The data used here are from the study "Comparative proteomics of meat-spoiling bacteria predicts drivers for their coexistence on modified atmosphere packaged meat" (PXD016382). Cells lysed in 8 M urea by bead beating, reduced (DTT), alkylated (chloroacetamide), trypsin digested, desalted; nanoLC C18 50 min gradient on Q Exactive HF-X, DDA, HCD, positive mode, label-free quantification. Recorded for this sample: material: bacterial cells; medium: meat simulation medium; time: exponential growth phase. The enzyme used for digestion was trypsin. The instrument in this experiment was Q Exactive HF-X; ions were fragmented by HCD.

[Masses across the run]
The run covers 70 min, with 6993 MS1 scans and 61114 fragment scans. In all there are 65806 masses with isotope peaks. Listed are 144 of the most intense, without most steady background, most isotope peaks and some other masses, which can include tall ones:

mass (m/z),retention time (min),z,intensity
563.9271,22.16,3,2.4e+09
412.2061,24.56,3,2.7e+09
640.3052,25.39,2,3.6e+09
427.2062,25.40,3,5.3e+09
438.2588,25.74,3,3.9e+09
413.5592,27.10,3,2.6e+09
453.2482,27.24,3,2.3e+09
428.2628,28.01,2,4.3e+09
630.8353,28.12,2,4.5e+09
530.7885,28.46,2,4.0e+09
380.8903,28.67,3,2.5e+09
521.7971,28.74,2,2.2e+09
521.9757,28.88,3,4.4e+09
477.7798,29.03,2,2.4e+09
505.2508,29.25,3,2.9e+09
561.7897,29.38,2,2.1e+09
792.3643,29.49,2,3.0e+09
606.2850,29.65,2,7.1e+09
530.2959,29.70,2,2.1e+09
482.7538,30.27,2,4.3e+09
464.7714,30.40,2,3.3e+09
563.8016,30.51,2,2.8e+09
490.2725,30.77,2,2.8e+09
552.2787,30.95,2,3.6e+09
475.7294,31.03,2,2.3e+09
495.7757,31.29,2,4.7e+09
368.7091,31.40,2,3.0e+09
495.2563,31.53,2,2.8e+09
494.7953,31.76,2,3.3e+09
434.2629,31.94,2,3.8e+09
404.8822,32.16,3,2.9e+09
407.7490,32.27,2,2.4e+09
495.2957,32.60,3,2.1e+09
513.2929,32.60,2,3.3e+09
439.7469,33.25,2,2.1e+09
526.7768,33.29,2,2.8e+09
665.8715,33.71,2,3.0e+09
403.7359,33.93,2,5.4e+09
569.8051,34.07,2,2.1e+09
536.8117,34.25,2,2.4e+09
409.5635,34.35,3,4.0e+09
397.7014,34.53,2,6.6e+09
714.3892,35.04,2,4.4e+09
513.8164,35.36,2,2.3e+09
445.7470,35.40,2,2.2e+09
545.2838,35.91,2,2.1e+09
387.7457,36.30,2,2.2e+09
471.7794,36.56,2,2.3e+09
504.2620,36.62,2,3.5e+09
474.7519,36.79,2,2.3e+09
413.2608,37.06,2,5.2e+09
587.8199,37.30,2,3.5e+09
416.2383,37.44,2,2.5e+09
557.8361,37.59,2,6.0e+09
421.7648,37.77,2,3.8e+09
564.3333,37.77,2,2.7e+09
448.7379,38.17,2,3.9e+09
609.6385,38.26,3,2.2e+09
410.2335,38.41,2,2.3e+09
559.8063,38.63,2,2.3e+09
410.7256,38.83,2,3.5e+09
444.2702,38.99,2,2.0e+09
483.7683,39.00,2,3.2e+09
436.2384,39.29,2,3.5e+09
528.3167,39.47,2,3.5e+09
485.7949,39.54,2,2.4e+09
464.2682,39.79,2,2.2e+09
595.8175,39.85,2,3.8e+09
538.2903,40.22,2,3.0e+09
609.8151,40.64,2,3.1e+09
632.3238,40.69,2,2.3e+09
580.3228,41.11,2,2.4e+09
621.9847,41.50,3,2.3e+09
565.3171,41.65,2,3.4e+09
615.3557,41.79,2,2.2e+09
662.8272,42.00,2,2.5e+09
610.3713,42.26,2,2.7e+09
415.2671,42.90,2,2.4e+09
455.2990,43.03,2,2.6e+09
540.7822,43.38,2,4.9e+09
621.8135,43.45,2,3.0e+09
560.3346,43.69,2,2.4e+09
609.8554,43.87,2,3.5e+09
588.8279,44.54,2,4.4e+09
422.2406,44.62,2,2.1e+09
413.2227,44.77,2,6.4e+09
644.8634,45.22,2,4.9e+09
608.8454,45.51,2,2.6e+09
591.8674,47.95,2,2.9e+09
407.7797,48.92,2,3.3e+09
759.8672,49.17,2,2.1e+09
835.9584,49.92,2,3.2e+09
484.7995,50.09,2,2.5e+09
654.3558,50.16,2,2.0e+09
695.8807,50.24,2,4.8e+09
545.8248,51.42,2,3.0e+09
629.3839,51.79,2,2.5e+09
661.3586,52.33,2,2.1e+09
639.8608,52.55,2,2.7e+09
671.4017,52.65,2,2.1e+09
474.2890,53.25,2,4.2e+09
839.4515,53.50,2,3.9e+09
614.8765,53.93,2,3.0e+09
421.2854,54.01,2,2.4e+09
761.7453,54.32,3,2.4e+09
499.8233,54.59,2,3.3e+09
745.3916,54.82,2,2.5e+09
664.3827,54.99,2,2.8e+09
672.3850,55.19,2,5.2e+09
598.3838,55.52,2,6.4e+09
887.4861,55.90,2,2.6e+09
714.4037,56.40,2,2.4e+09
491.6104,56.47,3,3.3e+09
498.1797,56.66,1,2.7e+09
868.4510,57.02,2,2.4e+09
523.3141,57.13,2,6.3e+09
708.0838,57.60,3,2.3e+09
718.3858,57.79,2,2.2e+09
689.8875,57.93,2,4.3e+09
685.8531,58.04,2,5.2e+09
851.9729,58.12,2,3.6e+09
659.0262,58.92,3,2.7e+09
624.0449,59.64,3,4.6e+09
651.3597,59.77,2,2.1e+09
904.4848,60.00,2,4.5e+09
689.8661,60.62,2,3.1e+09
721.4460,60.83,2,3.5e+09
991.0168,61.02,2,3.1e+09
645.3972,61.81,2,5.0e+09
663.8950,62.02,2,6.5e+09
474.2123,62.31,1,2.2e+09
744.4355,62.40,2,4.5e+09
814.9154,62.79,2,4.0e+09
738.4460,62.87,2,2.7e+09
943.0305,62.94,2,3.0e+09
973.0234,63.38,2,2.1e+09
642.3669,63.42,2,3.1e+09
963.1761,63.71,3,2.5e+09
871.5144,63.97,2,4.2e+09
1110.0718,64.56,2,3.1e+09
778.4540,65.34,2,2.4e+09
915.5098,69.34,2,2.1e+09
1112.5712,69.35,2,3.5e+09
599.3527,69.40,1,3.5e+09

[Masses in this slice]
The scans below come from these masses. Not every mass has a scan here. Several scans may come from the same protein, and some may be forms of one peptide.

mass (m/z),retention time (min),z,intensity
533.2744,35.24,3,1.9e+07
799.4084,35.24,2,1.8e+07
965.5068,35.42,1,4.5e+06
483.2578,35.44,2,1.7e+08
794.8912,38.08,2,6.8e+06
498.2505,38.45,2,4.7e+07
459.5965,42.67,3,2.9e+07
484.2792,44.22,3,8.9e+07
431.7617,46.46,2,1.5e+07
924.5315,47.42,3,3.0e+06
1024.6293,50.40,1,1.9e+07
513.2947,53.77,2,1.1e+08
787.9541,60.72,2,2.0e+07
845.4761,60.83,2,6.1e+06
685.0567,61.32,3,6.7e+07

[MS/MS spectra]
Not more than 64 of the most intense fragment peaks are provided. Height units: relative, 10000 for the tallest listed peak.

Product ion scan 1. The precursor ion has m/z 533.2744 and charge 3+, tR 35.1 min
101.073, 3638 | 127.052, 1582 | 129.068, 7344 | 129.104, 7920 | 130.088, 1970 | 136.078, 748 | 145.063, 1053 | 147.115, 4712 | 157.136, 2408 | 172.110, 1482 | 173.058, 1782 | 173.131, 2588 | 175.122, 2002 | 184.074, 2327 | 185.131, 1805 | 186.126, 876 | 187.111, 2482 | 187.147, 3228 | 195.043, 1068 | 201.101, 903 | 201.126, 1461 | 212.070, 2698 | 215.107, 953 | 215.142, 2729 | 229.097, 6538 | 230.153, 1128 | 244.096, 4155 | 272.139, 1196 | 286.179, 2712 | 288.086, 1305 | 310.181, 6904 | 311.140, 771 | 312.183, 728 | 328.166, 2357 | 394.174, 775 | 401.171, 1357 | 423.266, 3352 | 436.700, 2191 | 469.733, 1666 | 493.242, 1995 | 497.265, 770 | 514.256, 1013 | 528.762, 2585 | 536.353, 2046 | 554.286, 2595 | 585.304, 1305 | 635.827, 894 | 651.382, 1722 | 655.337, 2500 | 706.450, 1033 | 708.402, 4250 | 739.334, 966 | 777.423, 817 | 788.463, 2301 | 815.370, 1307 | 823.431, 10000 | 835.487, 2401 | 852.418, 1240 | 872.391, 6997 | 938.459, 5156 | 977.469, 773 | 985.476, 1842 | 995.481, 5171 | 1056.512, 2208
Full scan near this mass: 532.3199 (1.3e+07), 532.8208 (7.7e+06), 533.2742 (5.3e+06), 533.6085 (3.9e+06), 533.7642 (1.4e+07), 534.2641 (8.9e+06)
Explained peaks: {"y1": 175.122, "y2": 312.183, "y4": 497.265, "y5": 554.286, "y6": 655.337, "y7": 815.370, "y8": 872.391, "y8++": 436.700, "y9": 985.476, "y9++": 493.242, "y10": 1056.512, "y10++": 528.762, "y11++": 585.304, "y12++": 635.827, "b2": 229.097, "b3": 328.166, "b2-NH3": 212.070, "b3-NH3": 311.140, "a2": 201.101, "internal TIA": 286.179, "Imm-Q": 101.073}
Interpretation: NNVTIAIGC[Carbamidomethyl]TGGQHR 0.99
Protein: RNase adapter RapZ (CKN69_00485, A0A5F0MY82)

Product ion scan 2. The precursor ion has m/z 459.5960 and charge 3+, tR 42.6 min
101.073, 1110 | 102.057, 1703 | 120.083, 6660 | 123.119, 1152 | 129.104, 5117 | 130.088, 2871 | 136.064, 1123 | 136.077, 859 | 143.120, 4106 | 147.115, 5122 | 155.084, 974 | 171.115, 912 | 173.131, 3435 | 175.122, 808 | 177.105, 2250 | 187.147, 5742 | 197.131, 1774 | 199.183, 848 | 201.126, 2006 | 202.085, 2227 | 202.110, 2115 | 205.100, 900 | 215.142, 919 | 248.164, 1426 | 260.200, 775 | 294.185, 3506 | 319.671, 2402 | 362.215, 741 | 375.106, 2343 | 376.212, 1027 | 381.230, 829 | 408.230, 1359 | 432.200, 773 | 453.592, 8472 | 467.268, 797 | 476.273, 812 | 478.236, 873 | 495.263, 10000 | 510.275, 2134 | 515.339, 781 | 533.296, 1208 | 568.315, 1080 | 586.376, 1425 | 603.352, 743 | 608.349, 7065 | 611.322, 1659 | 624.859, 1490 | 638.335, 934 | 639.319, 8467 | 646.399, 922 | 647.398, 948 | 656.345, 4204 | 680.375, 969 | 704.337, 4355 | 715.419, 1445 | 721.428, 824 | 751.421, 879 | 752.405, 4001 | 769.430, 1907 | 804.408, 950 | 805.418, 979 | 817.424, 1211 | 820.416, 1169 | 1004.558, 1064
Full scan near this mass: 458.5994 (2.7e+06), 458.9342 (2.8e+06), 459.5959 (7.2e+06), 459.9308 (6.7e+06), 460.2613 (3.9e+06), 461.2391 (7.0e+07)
Explained peaks: {"y1": 147.115, "y2": 294.185, "y3": 408.230, "y4": 495.263, "y5": 608.349, "y6": 721.428, "y9++": 568.315, "y10++": 624.859, "b5": 656.345, "b6": 769.430, "y1-H2O": 129.104, "y1-NH3": 130.088, "y4-NH3": 478.236, "b3-NH3": 381.230, "b4-NH3": 510.275, "b5-H2O": 638.335, "b5-NH3": 639.319, "b5-H2O++": 319.671, "b6-H2O": 751.421, "b6-NH3": 752.405, "b6-H2O++": 376.212, "b8-H2O++": 476.273, "b9-H2O++": 533.296, "a1": 101.073, "precursor-H2O+++": 453.592, "internal IS-CO": 173.131, "internal IS": 201.126, "internal SN": 202.085, "Imm-E": 102.057, "Imm-F": 120.083}
Interpretation: QLREEIISNFK 0.99
Protein: RNase adapter RapZ (CKN69_00485, A0A5F0MY82)

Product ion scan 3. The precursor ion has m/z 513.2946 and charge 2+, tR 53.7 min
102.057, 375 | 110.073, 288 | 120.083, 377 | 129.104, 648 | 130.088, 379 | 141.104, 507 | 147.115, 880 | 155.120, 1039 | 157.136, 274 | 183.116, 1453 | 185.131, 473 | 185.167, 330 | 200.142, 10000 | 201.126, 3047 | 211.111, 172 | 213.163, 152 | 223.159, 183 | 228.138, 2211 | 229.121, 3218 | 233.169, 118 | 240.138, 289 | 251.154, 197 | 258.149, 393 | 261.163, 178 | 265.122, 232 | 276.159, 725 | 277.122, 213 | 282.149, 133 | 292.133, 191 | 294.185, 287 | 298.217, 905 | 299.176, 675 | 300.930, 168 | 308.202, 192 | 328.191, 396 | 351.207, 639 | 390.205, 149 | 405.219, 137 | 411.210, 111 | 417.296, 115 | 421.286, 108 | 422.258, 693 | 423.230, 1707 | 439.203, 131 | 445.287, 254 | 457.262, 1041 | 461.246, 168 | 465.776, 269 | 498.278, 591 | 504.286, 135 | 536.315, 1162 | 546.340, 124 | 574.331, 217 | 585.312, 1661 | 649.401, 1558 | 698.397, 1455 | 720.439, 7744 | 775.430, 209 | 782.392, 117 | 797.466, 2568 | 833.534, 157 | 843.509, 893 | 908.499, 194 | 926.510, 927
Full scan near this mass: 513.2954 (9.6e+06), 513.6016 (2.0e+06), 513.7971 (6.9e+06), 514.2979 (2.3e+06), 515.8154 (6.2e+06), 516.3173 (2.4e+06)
Explained peaks: {"y1": 147.115, "y2": 294.185, "y3": 351.207, "y4": 498.278, "y5": 585.312, "y6": 698.397, "y7": 797.466, "y8": 926.510, "b2": 229.121, "b3": 328.191, "y1-H2O": 129.104, "y1-NH3": 130.088, "y8-H2O": 908.499, "b2-H2O": 211.111, "a2": 201.126, "precursor-H2O++": 504.286, "internal SFG": 292.133, "internal ISFG": 405.219, "internal SFGF": 439.203, "Imm-E": 102.057, "Imm-F": 120.083}
Interpretation: VEVISFGFK 0.99
Protein: RNase adapter RapZ (CKN69_00485, A0A5F0MY82)

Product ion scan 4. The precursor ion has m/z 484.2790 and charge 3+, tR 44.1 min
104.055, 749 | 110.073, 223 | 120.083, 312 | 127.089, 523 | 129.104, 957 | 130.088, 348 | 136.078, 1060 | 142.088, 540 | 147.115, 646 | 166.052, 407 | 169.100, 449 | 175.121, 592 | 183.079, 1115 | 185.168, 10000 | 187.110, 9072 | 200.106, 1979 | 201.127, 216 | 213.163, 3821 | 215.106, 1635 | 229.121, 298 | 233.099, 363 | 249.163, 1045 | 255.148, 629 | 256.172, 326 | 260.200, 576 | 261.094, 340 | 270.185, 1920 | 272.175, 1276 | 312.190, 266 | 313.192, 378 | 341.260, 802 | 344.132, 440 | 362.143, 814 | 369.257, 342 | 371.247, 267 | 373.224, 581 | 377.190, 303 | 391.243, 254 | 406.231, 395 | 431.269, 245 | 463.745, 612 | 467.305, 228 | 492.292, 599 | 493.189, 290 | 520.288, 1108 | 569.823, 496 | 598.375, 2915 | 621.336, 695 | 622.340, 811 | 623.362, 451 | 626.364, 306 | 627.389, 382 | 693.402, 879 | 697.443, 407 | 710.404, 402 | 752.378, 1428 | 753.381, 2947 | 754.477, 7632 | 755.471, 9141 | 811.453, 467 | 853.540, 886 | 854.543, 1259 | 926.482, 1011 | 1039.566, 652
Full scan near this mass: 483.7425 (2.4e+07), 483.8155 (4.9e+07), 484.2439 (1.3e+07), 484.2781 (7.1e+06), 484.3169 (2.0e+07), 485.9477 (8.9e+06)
Explained peaks: {"y1": 175.121, "y2": 272.175, "y3": 373.224, "y5++": 312.190, "y6": 710.404, "y7": 811.453, "y7++": 406.231, "y8": 926.482, "y8++": 463.745, "y9": 1039.566, "y9++": 520.288, "y10++": 569.823, "y11++": 626.364, "b2": 200.106, "b3": 313.192, "y2-NH3": 255.148, "b2-NH3": 183.079, "Imm-H": 110.073}
Interpretation: AQLVIDTSHLTPR 0.99
Protein: RNase adapter RapZ (CKN69_00485, A0A5F0MY82)
Likely co-fragmented peptide: DVMETMIK [z=2] - y1 147.115, b2 215.106, y2 260.200, y3 391.243, y4 492.292, y5 621.336, y6 752.378

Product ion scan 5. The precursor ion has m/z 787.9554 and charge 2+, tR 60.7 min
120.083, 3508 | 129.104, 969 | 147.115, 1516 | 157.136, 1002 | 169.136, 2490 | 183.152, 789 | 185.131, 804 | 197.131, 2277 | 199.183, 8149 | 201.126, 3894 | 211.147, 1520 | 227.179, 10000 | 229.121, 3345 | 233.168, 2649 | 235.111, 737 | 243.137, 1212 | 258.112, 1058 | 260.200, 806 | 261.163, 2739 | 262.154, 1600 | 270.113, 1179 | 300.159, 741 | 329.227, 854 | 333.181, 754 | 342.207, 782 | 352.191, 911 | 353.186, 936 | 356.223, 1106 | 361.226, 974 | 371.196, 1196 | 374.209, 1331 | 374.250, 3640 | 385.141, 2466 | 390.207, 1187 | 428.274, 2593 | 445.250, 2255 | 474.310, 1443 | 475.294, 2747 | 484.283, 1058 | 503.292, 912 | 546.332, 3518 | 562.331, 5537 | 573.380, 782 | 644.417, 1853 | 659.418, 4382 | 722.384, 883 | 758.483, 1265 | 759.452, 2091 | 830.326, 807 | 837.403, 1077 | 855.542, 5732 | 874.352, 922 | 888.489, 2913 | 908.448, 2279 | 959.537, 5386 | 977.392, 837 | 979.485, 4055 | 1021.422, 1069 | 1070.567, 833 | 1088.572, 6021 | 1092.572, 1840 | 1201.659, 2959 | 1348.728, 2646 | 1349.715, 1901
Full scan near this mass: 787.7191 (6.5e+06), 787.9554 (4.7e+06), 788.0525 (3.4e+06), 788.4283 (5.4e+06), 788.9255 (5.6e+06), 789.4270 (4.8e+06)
Explained peaks: {"y2": 262.154, "y3": 361.226, "y4": 474.310, "y5": 573.380, "y6": 644.417, "y7": 759.452, "y8": 888.489, "y9": 959.537, "y10": 1088.572, "y11": 1201.659, "y12": 1348.728, "b2": 227.179, "b3": 374.250, "y10-H2O": 1070.567, "a2": 199.183, "internal FLE": 390.207, "internal LFLE": 503.292, "Imm-F": 120.083}
Interpretation: ILFLEAEDAVLVSR 0.99
Protein: RNase adapter RapZ (CKN69_00485, A0A5F0MY82)

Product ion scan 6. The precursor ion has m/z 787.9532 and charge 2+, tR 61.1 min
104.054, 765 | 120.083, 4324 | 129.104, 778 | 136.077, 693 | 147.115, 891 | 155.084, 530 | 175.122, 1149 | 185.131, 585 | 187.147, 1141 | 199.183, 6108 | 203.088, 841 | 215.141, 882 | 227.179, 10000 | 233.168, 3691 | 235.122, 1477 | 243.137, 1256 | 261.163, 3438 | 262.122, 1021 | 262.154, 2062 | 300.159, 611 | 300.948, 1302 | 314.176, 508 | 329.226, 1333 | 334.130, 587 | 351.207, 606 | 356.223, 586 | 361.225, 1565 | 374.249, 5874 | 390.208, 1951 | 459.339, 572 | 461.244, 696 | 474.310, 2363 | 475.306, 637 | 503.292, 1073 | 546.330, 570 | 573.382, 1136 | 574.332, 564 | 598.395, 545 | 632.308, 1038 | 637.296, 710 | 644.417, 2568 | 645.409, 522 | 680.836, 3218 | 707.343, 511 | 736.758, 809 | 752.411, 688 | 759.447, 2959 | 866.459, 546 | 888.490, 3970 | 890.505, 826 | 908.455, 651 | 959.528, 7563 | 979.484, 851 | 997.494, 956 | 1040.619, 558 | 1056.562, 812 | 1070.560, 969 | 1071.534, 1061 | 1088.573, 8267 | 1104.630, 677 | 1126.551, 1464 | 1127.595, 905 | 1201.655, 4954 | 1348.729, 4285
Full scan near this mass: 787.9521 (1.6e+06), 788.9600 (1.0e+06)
The same precursor as scan 5 and at about the same time. Shared peaks include scan 5's y5, y6, y7, y8, y9, y10, y11 and y12.
Explained peaks: {"y1": 175.122, "y2": 262.154, "y3": 361.225, "y4": 474.310, "y5": 573.382, "y6": 644.417, "y7": 759.447, "y8": 888.490, "y9": 959.528, "y10": 1088.573, "y11": 1201.655, "y12": 1348.729, "b2": 227.179, "b3": 374.249, "y10-H2O": 1070.560, "a2": 199.183, "internal LE-CO": 215.141, "internal LF-CO": 233.168, "internal LE": 243.137, "internal LF": 261.163, "internal LEA": 314.176, "internal FLE": 390.208, "internal FLEA": 461.244, "internal LFLE": 503.292, "Imm-F": 120.083}
Interpretation: ILFLEAEDAVLVSR 0.99
Protein: RNase adapter RapZ (CKN69_00485, A0A5F0MY82)

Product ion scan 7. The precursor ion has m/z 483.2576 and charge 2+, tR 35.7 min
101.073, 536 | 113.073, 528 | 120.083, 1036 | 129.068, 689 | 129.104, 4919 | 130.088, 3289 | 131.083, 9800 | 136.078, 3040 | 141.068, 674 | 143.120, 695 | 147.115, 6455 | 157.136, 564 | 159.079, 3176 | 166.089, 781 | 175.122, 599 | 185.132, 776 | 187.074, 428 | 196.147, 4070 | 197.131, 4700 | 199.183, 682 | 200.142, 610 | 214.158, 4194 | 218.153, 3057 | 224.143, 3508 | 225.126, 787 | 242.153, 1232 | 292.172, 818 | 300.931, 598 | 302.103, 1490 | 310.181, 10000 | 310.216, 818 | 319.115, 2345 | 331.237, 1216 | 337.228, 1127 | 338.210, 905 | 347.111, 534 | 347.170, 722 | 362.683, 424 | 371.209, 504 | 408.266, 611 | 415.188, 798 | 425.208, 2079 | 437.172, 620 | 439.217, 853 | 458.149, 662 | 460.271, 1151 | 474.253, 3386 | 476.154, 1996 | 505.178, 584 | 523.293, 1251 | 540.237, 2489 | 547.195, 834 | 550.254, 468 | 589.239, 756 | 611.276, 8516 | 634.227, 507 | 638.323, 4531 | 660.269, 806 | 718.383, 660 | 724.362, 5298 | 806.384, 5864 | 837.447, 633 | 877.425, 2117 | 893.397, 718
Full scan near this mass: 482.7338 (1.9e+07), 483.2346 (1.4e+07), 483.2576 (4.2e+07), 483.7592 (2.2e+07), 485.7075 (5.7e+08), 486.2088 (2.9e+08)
Explained peaks: {"y1": 147.115, "y2": 310.181, "y3": 425.208, "y4": 540.237, "y5": 611.276, "y6": 724.362, "y6++": 362.683, "y7": 837.447, "b2": 242.153, "y1-H2O": 129.104, "y1-NH3": 130.088, "y2-H2O": 292.172, "b2-H2O": 224.143, "b2-NH3": 225.126, "b3-H2O": 337.228, "b3-NH3": 338.210, "b4-H2O": 408.266, "b5-H2O": 523.293, "b6-H2O": 638.323, "a1": 101.073, "a2": 214.158, "precursor-H2O++": 474.253, "internal IA-CO": 157.136, "internal AD-CO": 159.079, "internal IA": 185.132, "internal AD": 187.074, "internal ADD": 302.103, "internal IADD": 415.188, "Imm-Y": 136.078}
Interpretation: QLIADDYK 0.99
Protein: RNase adapter RapZ (CKN69_00485, A0A5F0MY82)

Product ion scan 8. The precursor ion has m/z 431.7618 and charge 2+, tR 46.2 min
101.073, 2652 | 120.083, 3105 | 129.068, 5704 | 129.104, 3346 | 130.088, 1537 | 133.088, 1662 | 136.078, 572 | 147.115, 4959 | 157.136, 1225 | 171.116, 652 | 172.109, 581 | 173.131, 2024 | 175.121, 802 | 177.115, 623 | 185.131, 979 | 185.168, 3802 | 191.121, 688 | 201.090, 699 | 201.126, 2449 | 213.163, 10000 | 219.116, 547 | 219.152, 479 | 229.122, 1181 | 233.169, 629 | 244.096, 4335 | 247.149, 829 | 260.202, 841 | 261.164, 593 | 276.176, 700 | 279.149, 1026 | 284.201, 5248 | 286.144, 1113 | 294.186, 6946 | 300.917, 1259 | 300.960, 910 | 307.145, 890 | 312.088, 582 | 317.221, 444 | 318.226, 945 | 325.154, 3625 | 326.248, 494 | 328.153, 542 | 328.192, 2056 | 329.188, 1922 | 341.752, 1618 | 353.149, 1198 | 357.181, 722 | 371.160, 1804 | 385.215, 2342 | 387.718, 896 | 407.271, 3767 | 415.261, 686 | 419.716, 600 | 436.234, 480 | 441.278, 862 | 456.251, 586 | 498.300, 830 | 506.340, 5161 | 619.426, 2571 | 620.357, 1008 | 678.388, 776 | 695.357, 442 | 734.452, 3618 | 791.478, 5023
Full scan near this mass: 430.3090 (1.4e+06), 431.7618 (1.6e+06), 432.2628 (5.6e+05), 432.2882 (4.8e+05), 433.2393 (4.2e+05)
Explained peaks: {"y1": 147.115, "y2": 294.186, "y3": 407.271, "y5": 619.426, "b2": 244.096, "b4": 456.251, "y1-H2O": 129.104, "y1-NH3": 130.088, "y2-H2O": 276.176, "b3-H2O": 325.154, "internal VII": 326.248, "Imm-F": 120.083}
Interpretation: ENVIIFK 0.80
Protein: Uncharacterized protein (E1U2R7), if the peptide is right

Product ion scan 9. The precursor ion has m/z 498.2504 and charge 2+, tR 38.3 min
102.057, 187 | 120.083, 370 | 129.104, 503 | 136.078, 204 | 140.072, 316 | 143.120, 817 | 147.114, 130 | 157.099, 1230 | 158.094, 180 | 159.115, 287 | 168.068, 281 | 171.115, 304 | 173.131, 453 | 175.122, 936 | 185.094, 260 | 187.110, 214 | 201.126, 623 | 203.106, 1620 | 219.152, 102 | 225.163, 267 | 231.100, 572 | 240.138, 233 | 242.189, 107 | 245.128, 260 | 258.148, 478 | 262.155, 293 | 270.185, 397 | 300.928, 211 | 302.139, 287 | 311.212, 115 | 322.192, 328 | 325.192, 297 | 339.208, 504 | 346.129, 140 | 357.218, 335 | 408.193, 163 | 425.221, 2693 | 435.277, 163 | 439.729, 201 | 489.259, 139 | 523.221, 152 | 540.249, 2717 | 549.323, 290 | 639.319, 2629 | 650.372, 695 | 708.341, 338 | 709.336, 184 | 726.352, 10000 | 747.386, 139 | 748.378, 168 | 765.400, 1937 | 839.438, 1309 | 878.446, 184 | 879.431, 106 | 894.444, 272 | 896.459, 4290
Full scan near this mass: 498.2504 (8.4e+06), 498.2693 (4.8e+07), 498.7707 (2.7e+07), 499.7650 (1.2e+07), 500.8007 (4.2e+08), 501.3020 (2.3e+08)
Explained peaks: {"y1": 175.122, "y2": 322.192, "y3": 435.277, "y4": 549.323, "y5": 650.372, "y6": 765.400, "y7": 894.444, "b2": 231.100, "b3": 346.129, "y1-NH3": 158.094, "y6-H2O": 747.386, "y6-NH3": 748.378, "a2": 203.106, "Imm-E": 102.057, "Imm-F": 120.083}
Interpretation: TEDTNLFR 0.99
Protein: RNase adapter RapZ (CKN69_00485, A0A5F0MY82)
Likely co-fragmented peptide: VGISVDYSR [z=2] - b2 157.099, y2 262.155, b3 270.185, b4 357.218, y3 425.221, y4 540.249, y5 639.319, y6 726.352, y7 839.438, y8 896.459

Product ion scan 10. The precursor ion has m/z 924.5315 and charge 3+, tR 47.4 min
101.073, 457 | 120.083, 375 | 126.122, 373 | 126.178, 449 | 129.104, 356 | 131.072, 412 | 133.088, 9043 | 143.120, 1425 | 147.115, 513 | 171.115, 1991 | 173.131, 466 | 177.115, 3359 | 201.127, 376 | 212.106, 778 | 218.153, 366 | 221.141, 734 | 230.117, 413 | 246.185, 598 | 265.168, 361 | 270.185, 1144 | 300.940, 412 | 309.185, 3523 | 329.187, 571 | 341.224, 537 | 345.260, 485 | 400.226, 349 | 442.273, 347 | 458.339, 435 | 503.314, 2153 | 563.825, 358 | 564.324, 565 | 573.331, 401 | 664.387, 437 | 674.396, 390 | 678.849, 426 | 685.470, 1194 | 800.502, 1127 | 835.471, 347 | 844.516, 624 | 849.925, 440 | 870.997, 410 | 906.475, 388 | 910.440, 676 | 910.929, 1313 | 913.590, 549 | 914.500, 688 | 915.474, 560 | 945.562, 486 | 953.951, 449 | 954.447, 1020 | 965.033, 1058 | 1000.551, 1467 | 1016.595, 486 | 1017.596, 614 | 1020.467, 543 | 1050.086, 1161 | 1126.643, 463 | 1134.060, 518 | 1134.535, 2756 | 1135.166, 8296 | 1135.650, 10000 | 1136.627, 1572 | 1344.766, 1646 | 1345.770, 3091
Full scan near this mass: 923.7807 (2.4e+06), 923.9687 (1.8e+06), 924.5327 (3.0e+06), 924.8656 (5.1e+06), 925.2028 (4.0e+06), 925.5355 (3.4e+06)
Explained peaks: none made
Interpretation: none found

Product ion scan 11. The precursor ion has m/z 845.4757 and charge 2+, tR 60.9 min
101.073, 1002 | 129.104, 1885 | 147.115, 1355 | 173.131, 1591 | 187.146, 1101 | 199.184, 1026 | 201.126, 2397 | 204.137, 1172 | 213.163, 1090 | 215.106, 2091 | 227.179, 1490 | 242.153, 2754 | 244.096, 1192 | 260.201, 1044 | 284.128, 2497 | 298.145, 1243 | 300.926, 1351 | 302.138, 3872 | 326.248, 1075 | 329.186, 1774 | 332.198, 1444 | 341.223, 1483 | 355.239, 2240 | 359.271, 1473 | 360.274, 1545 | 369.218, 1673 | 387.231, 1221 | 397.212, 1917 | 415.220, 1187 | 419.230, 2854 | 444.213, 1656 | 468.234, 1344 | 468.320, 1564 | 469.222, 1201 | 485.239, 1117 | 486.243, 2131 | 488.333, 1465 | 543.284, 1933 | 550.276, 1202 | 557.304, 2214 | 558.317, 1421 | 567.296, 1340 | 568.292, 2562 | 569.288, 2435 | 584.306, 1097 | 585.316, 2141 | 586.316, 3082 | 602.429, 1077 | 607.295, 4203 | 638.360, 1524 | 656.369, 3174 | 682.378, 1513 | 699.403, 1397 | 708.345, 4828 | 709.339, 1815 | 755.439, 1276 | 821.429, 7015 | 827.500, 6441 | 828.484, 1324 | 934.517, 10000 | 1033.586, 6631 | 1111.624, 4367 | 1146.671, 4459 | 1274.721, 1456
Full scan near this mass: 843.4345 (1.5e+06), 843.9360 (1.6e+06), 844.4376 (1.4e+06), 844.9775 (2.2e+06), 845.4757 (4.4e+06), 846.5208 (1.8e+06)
Explained peaks: {"y1": 147.115, "y2": 204.137, "y4": 332.198, "y5": 419.230, "y6": 550.276, "y7": 607.295, "y8": 708.345, "y9": 821.429, "y10": 934.517, "y11": 1033.586, "y12": 1146.671, "y13": 1274.721, "b2": 215.106, "b3": 302.138, "b4": 415.220, "b5": 543.284, "b6": 656.369, "b7": 755.439, "y1-H2O": 129.104, "b3-H2O": 284.128, "b4-H2O": 397.212, "b6-H2O": 638.360, "a4": 387.231, "internal SL-CO": 173.131, "internal II-CO": 199.184, "internal SL": 201.126, "internal LV": 213.163, "internal II": 227.179, "internal LQ": 242.153, "internal LVI": 326.248, "internal SLQ": 329.186, "internal QLV": 341.223, "internal LQL": 355.239, "internal DSLQ": 444.213, "Imm-Q": 101.073}
Interpretation: VDSLQLVIITGMSGAGK isolated at M+1 0.99
Protein: RNase adapter RapZ (CKN69_00485, A0A5F0MY82)

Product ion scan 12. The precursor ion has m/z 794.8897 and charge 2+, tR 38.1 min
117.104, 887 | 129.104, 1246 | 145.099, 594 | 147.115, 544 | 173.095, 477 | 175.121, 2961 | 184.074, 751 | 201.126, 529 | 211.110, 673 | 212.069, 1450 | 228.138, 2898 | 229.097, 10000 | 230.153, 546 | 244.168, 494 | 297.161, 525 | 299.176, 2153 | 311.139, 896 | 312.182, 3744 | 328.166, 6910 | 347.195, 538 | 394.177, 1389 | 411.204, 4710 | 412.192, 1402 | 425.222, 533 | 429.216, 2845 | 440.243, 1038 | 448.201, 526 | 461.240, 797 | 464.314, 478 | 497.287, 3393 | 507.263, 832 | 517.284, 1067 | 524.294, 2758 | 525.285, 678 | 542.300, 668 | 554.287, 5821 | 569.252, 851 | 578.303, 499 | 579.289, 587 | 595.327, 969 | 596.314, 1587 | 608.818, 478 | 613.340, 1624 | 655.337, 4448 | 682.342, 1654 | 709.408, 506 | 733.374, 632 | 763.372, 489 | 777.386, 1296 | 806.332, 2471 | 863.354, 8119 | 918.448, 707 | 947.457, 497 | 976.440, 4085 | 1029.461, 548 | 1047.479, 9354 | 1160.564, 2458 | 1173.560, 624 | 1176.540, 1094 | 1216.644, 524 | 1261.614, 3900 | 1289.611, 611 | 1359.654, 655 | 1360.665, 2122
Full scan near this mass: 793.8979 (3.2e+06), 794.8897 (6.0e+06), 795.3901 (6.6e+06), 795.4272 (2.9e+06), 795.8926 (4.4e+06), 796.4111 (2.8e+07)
Relative to scan 1, the neutral mass is about 9.04 Da lighter. The peaks in common include scan 1's b2, b3, y1, y2, y5 and y6. Moved by the same mass: scan 1's y7 to 806.332, y8 to 863.354, y9 to 976.440, y10 to 1047.479.
Explained peaks: {"y1": 175.121, "y2": 312.182, "y3": 440.243, "y5": 554.287, "y6": 655.337, "y7": 806.332, "y8": 863.354, "y9": 976.440, "y10": 1047.479, "y11": 1160.564, "y12": 1261.614, "b2": 229.097, "b3": 328.166, "b4": 429.216, "b5": 542.300, "b6": 613.340, "y10-H2O": 1029.461, "b2-NH3": 212.069, "b3-NH3": 311.139, "b4-H2O": 411.204, "b4-NH3": 412.192, "b5-H2O": 524.294, "b6-H2O": 595.327, "b6-NH3": 596.314, "internal VT": 201.126}
Interpretation: NNVTIAIGC[Trioxidation]TGGQHR 0.90
Protein: RNase adapter RapZ (CKN69_00485, A0A5F0MY82)

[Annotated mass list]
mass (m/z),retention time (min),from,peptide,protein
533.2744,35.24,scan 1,NNVTIAIGC[Carbamidomethyl]TGGQHR,RNase adapter RapZ (A0A5F0MY82)
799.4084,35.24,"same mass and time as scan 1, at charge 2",NNVTIAIGC[Carbamidomethyl]TGGQHR,RNase adapter RapZ (A0A5F0MY82)
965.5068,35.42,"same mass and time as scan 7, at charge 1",QLIADDYK,RNase adapter RapZ (A0A5F0MY82)
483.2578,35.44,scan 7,QLIADDYK,RNase adapter RapZ (A0A5F0MY82)
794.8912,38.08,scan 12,NNVTIAIGC[Trioxidation]TGGQHR,RNase adapter RapZ (A0A5F0MY82)
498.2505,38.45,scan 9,TEDTNLFR,RNase adapter RapZ (A0A5F0MY82)
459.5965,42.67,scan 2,QLREEIISNFK,RNase adapter RapZ (A0A5F0MY82)
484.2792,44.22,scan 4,AQLVIDTSHLTPR,RNase adapter RapZ (A0A5F0MY82)
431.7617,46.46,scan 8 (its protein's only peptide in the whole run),ENVIIFK (uncertain),"Uncharacterized protein (E1U2R7), if the peptide is right (rests on one peptide)"
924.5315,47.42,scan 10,unlabelled,-
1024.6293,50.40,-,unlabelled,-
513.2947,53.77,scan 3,VEVISFGFK,RNase adapter RapZ (A0A5F0MY82)
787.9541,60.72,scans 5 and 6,ILFLEAEDAVLVSR,RNase adapter RapZ (A0A5F0MY82)
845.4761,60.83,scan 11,VDSLQLVIITGMSGAGK isolated at M+1,RNase adapter RapZ (A0A5F0MY82)
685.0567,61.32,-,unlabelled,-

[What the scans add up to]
- Scans 1, 2, 3, 4, 5, 6, 7, 9, 11 and 12: 8 peptides of RNase adapter RapZ (CKN69_00485, A0A5F0MY82). These scans cover residues 2-18, 89-102, 136-176, 245-259 and 270-277 of its 295 residues.